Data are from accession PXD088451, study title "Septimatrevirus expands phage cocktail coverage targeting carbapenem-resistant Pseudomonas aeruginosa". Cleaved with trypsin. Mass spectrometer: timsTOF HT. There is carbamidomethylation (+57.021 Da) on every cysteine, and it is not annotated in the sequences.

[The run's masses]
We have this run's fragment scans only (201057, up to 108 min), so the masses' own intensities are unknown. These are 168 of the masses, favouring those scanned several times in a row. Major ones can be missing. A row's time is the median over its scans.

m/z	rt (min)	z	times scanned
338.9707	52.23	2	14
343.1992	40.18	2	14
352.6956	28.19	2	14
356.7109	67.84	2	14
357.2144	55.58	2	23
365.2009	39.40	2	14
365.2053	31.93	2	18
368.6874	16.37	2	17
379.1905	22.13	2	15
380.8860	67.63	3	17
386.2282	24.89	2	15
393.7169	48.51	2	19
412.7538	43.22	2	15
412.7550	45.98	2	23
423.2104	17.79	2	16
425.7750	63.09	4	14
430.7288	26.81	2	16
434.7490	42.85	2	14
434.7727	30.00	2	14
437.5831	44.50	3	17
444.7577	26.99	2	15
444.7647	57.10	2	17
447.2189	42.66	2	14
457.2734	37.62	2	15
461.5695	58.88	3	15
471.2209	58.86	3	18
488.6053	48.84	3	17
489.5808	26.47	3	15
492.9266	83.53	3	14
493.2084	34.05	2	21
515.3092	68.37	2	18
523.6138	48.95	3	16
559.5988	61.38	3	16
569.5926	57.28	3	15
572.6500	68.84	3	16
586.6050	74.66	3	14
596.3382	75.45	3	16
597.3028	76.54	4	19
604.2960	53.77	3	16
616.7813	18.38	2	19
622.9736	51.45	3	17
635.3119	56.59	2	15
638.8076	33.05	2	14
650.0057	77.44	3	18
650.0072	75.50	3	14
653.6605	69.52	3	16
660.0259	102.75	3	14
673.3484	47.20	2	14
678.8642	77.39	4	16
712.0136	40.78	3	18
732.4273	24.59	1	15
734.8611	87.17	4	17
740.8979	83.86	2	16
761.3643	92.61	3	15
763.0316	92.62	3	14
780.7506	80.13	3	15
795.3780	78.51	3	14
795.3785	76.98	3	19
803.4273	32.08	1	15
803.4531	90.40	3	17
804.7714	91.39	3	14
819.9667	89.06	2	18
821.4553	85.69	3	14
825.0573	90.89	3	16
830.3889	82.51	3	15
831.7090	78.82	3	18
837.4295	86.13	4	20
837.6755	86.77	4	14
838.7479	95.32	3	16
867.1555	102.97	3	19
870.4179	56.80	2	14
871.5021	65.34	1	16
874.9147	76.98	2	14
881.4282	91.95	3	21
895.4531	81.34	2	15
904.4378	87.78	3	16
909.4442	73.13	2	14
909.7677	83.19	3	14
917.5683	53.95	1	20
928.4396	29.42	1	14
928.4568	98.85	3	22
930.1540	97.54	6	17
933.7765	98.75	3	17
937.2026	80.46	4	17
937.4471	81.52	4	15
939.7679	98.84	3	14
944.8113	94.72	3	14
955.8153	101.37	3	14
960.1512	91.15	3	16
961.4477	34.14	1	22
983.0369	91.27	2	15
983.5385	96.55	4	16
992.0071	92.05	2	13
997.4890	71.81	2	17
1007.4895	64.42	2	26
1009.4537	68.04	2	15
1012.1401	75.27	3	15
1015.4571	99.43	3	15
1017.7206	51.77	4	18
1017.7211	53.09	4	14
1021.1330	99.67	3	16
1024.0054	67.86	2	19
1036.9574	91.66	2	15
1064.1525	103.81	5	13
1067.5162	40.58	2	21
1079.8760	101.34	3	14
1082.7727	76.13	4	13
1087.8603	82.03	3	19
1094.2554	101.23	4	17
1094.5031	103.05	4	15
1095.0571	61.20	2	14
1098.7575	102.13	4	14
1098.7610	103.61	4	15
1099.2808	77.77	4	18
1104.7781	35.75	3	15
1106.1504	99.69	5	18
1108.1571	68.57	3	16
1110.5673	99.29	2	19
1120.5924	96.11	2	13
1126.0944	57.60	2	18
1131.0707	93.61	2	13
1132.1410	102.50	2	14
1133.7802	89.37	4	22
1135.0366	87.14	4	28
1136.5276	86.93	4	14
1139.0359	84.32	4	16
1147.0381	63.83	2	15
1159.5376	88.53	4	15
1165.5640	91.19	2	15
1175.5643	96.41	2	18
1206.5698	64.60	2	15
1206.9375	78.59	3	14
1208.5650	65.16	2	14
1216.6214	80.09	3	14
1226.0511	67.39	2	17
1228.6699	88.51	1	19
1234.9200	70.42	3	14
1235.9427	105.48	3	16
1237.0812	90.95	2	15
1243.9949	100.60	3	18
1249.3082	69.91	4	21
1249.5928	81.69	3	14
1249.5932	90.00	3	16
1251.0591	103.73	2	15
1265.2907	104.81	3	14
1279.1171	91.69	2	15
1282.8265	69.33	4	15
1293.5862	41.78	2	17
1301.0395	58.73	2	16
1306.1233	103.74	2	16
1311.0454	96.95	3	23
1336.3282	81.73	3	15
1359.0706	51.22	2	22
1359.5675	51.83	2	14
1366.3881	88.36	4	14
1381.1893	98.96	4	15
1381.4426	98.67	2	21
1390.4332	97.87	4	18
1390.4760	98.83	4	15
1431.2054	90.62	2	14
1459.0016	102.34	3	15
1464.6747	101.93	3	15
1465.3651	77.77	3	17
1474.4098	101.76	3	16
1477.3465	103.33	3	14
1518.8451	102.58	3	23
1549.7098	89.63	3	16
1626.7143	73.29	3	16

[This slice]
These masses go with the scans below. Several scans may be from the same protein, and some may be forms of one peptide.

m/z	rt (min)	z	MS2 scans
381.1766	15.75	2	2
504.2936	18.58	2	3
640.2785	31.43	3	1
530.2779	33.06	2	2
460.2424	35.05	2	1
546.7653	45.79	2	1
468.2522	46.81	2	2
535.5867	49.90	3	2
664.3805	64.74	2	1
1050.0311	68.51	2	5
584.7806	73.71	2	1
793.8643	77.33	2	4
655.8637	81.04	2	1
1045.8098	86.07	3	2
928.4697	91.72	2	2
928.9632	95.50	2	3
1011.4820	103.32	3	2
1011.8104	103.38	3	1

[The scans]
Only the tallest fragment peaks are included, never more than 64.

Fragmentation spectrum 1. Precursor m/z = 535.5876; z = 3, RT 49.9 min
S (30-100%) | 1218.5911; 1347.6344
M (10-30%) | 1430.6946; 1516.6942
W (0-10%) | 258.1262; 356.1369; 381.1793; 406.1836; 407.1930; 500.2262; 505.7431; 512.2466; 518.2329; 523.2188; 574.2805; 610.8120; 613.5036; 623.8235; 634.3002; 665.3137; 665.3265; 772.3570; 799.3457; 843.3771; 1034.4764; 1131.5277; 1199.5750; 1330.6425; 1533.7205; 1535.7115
Sequences that fit: {"AWEALREDEVACR": "secure"}
Labelled peaks: [(258.1262, "b2"), (406.1836, "y3"), (574.2805, "y9^2+"), (634.3002, "y5"), (665.3137, "y11-H2O^2+"), (1034.4764, "y8"), (1199.5750, "b10"), (1218.5911, "y10"), (1347.6344, "y11"), (1516.6942, "y12-NH3"), (1533.7205, "y12")]

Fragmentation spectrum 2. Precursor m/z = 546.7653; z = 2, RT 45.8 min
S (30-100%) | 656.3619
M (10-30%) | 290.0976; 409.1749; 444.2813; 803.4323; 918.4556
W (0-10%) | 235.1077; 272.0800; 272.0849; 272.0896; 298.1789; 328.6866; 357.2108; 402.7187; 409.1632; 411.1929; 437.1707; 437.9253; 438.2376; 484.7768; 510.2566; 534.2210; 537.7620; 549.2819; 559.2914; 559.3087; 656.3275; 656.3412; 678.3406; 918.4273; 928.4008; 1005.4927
Sequences that fit: {"SSDFPDPTVK": "secure"}
Labelled peaks: [(272.0896, "b3-H2O"), (290.0976, "b3"), (298.1789, "internal-PTV"), (328.6866, "y6^2+"), (409.1749, "a4"), (437.1707, "b4"), (444.2813, "y4"), (510.2566, "internal-PDPTV"), (534.2210, "b5"), (537.7620, "parent-H2O^2+"), (559.3087, "y5"), (656.3619, "y6"), (803.4323, "y7"), (918.4556, "y8"), (928.4008, "b9-H2O"), (1005.4927, "y9")]

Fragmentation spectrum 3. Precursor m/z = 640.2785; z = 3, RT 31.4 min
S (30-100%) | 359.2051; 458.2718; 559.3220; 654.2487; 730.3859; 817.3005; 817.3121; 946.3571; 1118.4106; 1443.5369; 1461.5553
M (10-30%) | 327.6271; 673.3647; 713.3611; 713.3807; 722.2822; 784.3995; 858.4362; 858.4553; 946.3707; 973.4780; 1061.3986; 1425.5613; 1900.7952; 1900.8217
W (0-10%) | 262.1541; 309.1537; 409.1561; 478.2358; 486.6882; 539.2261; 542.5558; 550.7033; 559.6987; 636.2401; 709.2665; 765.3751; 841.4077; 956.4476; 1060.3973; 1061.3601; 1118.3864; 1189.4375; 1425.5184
Sequences that fit: {"HAQSDDYEDGAGNTVPSR": "secure"}
Labelled peaks: [(262.1541, "y2"), (327.6271, "b6^2+"), (359.2051, "y3"), (409.1561, "b7^2+"), (458.2718, "y4"), (478.2358, "y10-H2O^2+"), (539.2261, "b5"), (550.7033, "b10-H2O^2+"), (559.3220, "y5"), (559.6987, "b10^2+"), (636.2401, "b6-H2O"), (654.2487, "b6"), (673.3647, "y6"), (713.3611, "y7-NH3"), (722.2822, "b14-H2O^2+"), (730.3859, "y7"), (784.3995, "y8-NH3"), (817.3121, "b7"), (841.4077, "y9-NH3"), (858.4362, "y9"), (946.3571, "b8"), (956.4476, "y10-NH3"), (973.4780, "y10"), (1061.3986, "b9"), (1118.4106, "b10"), (1189.4375, "b11"), (1443.5369, "b14-H2O"), (1461.5553, "b14")]

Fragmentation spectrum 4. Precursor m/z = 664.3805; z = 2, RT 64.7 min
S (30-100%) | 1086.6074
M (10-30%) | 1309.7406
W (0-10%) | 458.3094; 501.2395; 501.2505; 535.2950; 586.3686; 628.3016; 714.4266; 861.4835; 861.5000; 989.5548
Sequences that fit: {"QIPQFQQGILR": "secure"}
Labelled peaks: [(458.3094, "y4"), (501.2505, "internal-PQFQ"), (535.2950, "y9-NH3^2+"), (586.3686, "y5"), (714.4266, "y6"), (861.5000, "y7"), (989.5548, "y8"), (1086.6074, "y9")]

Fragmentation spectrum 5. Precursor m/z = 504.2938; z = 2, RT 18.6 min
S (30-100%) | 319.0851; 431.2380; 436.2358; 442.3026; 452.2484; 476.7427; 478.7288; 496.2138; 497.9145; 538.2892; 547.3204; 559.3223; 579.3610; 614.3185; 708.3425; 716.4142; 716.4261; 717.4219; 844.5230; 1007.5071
Sequences that fit: {"YKHHPVVK": "probable"}
Labelled peaks: [(431.2380, "b7^2+"), (442.3026, "y4"), (579.3610, "y5"), (716.4261, "y6"), (844.5230, "y7")]

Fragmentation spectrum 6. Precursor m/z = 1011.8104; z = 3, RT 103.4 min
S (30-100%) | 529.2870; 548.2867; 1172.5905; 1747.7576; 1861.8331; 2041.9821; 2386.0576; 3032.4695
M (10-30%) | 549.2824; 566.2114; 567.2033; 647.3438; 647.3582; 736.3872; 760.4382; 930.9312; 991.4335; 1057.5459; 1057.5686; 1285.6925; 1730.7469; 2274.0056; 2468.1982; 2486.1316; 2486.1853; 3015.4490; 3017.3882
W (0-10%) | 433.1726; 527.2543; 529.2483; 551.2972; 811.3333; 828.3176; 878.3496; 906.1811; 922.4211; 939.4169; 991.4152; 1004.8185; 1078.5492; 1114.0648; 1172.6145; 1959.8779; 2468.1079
Sequences that fit: {"SFSEDPGSALN[Deamidated]GGDLNWIDPEALVPEFR": "uncertain", "SFSEDPGSALNGGDLN[Deamidated]WIDPEALVPEFR": "outside chance"}
Same sequence; the site is what is uncertain.
Labelled peaks (top candidate): [(433.1726, "b4-H2O"), (529.2870, "y9^2+"), (548.2867, "y4"), (566.2114, "b5"), (647.3582, "y5"), (736.3872, "y12^2+"), (760.4382, "y6"), (878.3496, "b9"), (991.4335, "b10"), (1057.5686, "y9"), (1078.5492, "y19^2+"), (1114.0648, "y20^2+"), (1172.5905, "y10"), (1285.6925, "y11"), (1730.7469, "b17-H2O"), (1861.8331, "b18"), (2274.0056, "b22"), (2468.1079, "b24-H2O"), (2468.1982, "y23"), (2486.1316, "b24")]

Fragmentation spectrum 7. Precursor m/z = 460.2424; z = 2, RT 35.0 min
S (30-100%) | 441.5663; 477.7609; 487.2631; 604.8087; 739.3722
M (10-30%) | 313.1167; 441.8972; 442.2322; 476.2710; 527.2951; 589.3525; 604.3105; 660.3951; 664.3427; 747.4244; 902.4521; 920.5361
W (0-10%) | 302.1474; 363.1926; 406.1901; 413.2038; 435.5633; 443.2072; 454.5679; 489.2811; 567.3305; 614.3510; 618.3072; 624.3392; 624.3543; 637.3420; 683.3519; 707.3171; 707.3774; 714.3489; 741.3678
Sequences that fit: {"DGSALIESK": "probable"}
Labelled peaks: [(313.1167, "b4-H2O"), (363.1926, "y3"), (476.2710, "y4"), (589.3525, "y5"), (660.3951, "y6"), (747.4244, "y7")]

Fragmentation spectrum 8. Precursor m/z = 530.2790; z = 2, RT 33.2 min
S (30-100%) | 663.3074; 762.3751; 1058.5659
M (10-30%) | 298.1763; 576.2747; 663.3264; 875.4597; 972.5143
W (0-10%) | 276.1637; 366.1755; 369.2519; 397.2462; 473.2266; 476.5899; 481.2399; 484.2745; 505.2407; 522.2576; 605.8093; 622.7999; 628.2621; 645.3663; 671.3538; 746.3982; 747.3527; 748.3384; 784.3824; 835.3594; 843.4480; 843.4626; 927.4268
Sequences that fit: {"SPLVSANDTR": "secure"}
Labelled peaks: [(276.1637, "y2"), (298.1763, "b3"), (369.2519, "a4"), (397.2462, "b4"), (484.2745, "b5"), (505.2407, "y4"), (576.2747, "y5"), (663.3074, "y6"), (762.3751, "y7"), (784.3824, "b8"), (875.4597, "y8"), (972.5143, "y9")]

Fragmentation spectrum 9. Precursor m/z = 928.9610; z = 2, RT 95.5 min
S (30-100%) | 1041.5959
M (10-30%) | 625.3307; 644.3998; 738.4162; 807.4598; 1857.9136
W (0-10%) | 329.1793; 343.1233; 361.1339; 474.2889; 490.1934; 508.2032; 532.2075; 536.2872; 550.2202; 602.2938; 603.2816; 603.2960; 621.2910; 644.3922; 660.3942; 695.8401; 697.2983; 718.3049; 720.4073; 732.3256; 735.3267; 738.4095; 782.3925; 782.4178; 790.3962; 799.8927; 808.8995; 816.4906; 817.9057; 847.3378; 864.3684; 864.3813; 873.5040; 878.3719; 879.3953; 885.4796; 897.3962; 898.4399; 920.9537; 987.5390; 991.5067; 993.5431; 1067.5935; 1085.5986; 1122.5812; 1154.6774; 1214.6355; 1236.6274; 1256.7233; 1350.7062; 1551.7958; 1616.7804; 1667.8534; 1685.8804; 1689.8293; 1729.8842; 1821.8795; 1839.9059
Sequences that fit: {"N[Deamidated]GTSFLNEWYAVDLVK": "probable"}
Labelled peaks: [(343.1233, "b4-H2O"), (361.1339, "b4"), (474.2889, "y4"), (490.1934, "b5-H2O"), (508.2032, "b5"), (603.2816, "b6-H2O"), (621.2910, "b6"), (644.3998, "y6"), (718.3049, "b7-NH3"), (735.3267, "b7"), (807.4598, "y7"), (847.3378, "b8-NH3"), (864.3684, "b8"), (993.5431, "y8"), (1122.5812, "y9"), (1236.6274, "y10"), (1667.8534, "y14-NH3")]

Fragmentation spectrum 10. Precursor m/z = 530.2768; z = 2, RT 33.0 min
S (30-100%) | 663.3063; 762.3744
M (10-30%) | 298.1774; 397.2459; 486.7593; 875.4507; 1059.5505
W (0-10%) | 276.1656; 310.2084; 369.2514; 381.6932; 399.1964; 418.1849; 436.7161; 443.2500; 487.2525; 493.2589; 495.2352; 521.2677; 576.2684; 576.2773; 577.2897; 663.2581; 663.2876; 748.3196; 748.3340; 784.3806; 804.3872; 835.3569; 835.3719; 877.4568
The same precursor as scan 8 and at about the same time. The peaks in common include that scan's b3, b4, b8, y2, y5, y6, y7 and y8.
Sequences that fit: {"SPLVSANDTR": "secure"}
Labelled peaks: [(276.1656, "y2"), (298.1774, "b3"), (369.2514, "a4"), (381.6932, "y7^2+"), (397.2459, "b4"), (486.7593, "y9^2+"), (521.2677, "parent-H2O^2+"), (576.2773, "y5"), (663.3063, "y6"), (762.3744, "y7"), (784.3806, "b8"), (875.4507, "y8"), (1059.5505, "parent")]

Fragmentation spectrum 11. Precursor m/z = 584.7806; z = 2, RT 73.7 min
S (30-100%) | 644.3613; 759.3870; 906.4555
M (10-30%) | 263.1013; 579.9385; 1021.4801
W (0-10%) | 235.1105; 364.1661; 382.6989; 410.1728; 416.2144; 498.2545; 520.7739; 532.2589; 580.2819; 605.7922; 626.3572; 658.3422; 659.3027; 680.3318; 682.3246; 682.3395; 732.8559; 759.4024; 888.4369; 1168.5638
Sequences that fit: {"FDFDPLDATK": "probable"}
Labelled peaks: [(235.1105, "a2"), (263.1013, "b2"), (410.1728, "b3"), (416.2144, "y4-H2O"), (498.2545, "internal-PLDAT"), (626.3572, "y6-H2O"), (644.3613, "y6"), (759.3870, "y7"), (888.4369, "y8-H2O"), (906.4555, "y8"), (1021.4801, "y9")]

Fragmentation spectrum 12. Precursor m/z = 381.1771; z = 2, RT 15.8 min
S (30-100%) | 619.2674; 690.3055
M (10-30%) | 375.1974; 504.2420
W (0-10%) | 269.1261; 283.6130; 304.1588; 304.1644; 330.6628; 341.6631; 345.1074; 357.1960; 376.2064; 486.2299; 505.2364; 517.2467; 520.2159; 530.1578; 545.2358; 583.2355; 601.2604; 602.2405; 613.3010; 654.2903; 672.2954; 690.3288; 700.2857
Sequences that fit: {"AADEAER": "probable"}
Labelled peaks: [(304.1588, "y2"), (375.1974, "y3"), (486.2299, "y4-H2O"), (504.2420, "y4"), (601.2604, "y5-H2O"), (602.2405, "y5-NH3"), (619.2674, "y5"), (672.2954, "y6-H2O"), (690.3055, "y6")]

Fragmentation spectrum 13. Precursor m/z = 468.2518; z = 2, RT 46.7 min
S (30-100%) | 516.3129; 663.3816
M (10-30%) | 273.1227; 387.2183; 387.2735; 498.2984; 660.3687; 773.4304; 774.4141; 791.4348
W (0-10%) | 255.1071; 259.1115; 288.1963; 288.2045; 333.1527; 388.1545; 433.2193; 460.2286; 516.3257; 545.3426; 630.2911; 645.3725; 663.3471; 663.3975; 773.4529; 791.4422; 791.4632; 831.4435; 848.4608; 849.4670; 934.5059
Sequences that fit: {"SGQFEVIR": "secure"}
Labelled peaks: [(255.1071, "b3-H2O"), (273.1227, "b3"), (288.2045, "y2"), (387.2183, "y6-H2O^2+"), (387.2735, "y3"), (498.2984, "y4-H2O"), (516.3129, "y4"), (630.2911, "b6-H2O"), (645.3725, "y5-H2O"), (663.3816, "y5"), (773.4304, "y6-H2O"), (774.4141, "y6-NH3"), (791.4422, "y6"), (831.4435, "y7-NH3"), (848.4608, "y7")]

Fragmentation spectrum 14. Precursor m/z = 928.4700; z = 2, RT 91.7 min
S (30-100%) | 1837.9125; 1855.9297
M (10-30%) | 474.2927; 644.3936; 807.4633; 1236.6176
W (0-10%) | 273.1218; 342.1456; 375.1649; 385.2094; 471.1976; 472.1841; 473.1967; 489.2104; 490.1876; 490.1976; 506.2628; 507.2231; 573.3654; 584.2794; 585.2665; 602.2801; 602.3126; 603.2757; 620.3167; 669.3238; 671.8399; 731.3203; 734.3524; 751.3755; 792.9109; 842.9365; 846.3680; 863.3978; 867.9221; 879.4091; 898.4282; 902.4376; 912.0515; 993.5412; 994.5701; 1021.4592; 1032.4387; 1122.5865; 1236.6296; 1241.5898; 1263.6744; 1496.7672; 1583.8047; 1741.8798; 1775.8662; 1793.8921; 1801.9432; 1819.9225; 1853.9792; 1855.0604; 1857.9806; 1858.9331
Against scan 9, the neutral mass is about 0.98 Da lighter. Recurring here: that scan's y4, y6, y7, y8, y9 and y10. Moved by the same mass: scan 9's b5 to 507.2231, b7 to 734.3524, b8 to 863.3978.
Sequences that fit: {"NGTSFLNEWYAVDLVK": "secure"}
Labelled peaks: [(273.1218, "b3"), (342.1456, "b4-H2O"), (474.2927, "y4"), (489.2104, "b5-H2O"), (490.1976, "b5-NH3"), (507.2231, "b5"), (573.3654, "y5"), (603.2757, "b6-NH3"), (644.3936, "y6"), (734.3524, "b7"), (807.4633, "y7"), (842.9365, "y14^2+"), (846.3680, "b8-NH3"), (863.3978, "b8"), (993.5412, "y8"), (1032.4387, "b9-NH3"), (1122.5865, "y9"), (1236.6296, "y10"), (1496.7672, "y12"), (1583.8047, "y13"), (1741.8798, "y15"), (1855.9297, "parent")]

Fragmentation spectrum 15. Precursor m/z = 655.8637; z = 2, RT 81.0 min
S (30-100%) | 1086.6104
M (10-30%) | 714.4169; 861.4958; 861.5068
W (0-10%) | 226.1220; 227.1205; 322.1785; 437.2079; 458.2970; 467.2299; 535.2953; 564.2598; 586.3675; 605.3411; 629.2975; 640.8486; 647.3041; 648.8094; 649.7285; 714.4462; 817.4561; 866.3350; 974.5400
Relative to scan 4, this peptide measures about 17.03 Da lighter. Shared peaks include that scan's y5, y6, y7 and y9.
Sequences that fit: {"[Gln->pyro-Glu]-QIPQFQQGILR": "secure"}
Labelled peaks: [(322.1785, "b3"), (535.2953, "y9-NH3^2+"), (586.3675, "y5"), (714.4169, "y6"), (861.4958, "y7"), (1086.6104, "y9")]

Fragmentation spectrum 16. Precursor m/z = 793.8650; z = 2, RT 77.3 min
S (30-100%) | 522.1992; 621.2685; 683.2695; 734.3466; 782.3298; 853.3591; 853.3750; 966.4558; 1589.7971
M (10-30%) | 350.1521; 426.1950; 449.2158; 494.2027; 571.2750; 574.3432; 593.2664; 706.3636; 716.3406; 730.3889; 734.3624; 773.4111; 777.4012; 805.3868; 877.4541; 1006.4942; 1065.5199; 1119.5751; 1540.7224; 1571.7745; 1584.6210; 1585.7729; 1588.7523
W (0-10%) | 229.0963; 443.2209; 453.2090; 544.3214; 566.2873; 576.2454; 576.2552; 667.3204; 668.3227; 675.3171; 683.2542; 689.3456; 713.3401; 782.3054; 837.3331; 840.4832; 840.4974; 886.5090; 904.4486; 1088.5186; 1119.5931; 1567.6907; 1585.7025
Sequences that fit: {"GDYWVLAVDDDYR": "secure"}
Labelled peaks: [(350.1521, "internal-YW"), (449.2158, "internal-YWV"), (453.2090, "y3"), (494.2027, "a4"), (522.1992, "b4"), (621.2685, "b5"), (683.2695, "y5"), (716.3406, "b6-H2O"), (734.3466, "b6"), (782.3298, "y6"), (805.3868, "b7"), (853.3750, "y7"), (904.4486, "b8"), (966.4558, "y8"), (1065.5199, "y9")]

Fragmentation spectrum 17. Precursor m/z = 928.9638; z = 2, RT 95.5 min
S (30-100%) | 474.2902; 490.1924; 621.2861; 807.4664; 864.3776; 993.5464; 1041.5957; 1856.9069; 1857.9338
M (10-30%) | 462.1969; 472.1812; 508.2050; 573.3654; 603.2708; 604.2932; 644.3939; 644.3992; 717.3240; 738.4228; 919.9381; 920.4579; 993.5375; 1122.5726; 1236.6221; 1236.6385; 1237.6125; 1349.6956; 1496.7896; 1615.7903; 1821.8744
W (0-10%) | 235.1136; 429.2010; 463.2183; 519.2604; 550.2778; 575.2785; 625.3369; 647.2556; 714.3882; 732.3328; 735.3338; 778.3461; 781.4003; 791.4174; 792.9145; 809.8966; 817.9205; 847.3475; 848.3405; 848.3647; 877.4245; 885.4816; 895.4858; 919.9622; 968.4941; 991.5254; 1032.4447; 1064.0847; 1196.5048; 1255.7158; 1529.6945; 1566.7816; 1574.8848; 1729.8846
Same precursor as scan 9 and at about the same time. Recurring here: that scan's b7, b8, y4, y6, y7, y8, y9 and y10.
Sequences that fit: {"N[Deamidated]GTSFLNEWYAVDLVK": "secure"}
Labelled peaks: [(474.2902, "y4"), (490.1924, "b5-H2O"), (508.2050, "b5"), (573.3654, "y5"), (603.2708, "b6-H2O"), (621.2861, "b6"), (644.3992, "y6"), (717.3240, "b7-H2O"), (735.3338, "b7"), (807.4664, "y7"), (847.3475, "b8-NH3"), (864.3776, "b8"), (919.9622, "parent-H2O^2+"), (920.4579, "parent-NH3^2+"), (993.5375, "y8"), (1032.4447, "b9-H2O"), (1122.5726, "y9"), (1196.5048, "b10-NH3"), (1236.6221, "y10"), (1349.6956, "y11"), (1496.7896, "y12"), (1566.7816, "y13-NH3"), (1856.9069, "parent")]

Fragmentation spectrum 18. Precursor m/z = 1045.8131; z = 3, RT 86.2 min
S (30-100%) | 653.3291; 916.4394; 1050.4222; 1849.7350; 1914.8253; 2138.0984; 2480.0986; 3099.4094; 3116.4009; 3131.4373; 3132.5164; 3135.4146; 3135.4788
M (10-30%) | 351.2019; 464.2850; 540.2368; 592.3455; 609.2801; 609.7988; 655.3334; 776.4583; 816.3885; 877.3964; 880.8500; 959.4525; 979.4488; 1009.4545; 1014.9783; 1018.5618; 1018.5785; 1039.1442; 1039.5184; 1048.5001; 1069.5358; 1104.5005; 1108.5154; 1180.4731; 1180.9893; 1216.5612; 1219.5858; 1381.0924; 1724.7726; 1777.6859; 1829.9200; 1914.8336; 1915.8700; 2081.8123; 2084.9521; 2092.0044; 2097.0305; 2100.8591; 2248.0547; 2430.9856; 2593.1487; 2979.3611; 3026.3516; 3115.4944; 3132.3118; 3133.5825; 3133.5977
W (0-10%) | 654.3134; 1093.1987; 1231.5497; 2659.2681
Sequences that fit: no reliable match

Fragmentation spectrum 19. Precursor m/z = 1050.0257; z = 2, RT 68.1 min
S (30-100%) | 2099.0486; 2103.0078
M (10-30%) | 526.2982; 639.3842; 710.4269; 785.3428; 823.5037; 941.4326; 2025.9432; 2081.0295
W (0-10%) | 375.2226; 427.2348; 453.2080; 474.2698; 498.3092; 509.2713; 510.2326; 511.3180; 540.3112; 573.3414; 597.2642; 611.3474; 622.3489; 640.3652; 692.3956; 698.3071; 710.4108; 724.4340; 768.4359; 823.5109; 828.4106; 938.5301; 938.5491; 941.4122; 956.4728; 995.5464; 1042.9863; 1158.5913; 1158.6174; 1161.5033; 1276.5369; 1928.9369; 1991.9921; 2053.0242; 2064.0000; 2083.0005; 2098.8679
Sequences that fit: {"VAQQVLALDGYGVSTSGDYR": "secure"}
Labelled peaks: [(427.2348, "b4"), (453.2080, "y3"), (509.2713, "b5-NH3"), (510.2326, "y4"), (526.2982, "b5"), (597.2642, "y5"), (622.3489, "b6-NH3"), (639.3842, "b6"), (698.3071, "y6"), (710.4269, "b7"), (785.3428, "y7"), (823.5037, "b8"), (828.4106, "y16-NH3^2+"), (938.5301, "b9"), (941.4326, "y9"), (956.4728, "y18-NH3^2+"), (995.5464, "b10"), (1158.6174, "b11"), (1161.5033, "y11"), (1276.5369, "y12"), (1928.9369, "y18"), (2099.0486, "parent")]

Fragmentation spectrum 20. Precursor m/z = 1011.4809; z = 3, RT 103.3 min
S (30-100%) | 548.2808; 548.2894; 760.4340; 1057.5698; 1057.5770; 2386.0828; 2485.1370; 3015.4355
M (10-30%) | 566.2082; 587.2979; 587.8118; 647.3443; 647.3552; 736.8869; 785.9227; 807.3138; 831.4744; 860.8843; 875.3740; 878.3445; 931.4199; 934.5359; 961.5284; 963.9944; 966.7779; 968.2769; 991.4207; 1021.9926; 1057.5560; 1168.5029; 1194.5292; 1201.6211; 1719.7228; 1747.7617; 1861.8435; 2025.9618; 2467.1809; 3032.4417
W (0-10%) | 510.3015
Sequences that fit: {"SFSEDPGSALNGGDLNWIDPEALVPEFR": "probable"}
Labelled peaks: [(548.2808, "y4"), (566.2082, "b5"), (647.3552, "y5"), (760.4340, "y6"), (807.3138, "b8"), (831.4744, "y7"), (878.3445, "b9"), (991.4207, "b10"), (1057.5698, "y9"), (1747.7617, "b17"), (2386.0828, "b23"), (2467.1809, "y23"), (2485.1370, "b24")]

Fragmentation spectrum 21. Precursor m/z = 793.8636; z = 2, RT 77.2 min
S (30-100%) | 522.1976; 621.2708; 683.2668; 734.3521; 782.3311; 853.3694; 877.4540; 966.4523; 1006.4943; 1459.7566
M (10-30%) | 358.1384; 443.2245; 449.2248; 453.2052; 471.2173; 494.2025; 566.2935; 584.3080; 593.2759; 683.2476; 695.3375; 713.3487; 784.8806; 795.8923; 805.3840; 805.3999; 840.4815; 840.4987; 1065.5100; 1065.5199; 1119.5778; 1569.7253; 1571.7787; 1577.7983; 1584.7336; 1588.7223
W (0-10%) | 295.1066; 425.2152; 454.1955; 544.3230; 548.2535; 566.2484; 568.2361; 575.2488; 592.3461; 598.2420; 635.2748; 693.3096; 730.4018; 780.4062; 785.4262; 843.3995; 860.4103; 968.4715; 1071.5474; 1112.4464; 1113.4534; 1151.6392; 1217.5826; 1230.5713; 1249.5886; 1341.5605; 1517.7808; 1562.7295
The same precursor as scan 16 and at about the same time. The peaks in common include scan 16's b6, b7, y3, y5, y6, y7, y8 and y9.
Sequences that fit: {"GDYWVLAVDDDYR": "secure"}
Labelled peaks: [(453.2052, "y3"), (494.2025, "a4"), (522.1976, "b4"), (568.2361, "y4"), (593.2759, "a5"), (621.2708, "b5"), (683.2668, "y5"), (734.3521, "b6"), (782.3311, "y6"), (805.3840, "b7"), (853.3694, "y7"), (966.4523, "y8"), (1065.5199, "y9")]

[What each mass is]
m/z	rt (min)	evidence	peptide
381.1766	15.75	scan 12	AADEAER
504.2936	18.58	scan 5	YKHHPVVK
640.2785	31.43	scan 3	HAQSDDYEDGAGNTVPSR
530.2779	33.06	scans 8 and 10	SPLVSANDTR
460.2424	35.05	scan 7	DGSALIESK
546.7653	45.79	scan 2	SSDFPDPTVK
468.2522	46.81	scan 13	SGQFEVIR
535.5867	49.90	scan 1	AWEALREDEVACR
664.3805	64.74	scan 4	QIPQFQQGILR
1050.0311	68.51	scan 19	VAQQVLALDGYGVSTSGDYR
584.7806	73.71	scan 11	FDFDPLDATK
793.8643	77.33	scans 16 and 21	GDYWVLAVDDDYR
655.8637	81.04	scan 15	[Gln->pyro-Glu]-QIPQFQQGILR
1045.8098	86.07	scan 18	unlabelled
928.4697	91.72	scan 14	NGTSFLNEWYAVDLVK
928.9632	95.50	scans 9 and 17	N[Deamidated]GTSFLNEWYAVDLVK
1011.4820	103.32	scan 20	SFSEDPGSALNGGDLNWIDPEALVPEFR
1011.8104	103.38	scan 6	SFSEDPGSALN[Deamidated]GGDLNWIDPEALVPEFR (uncertain)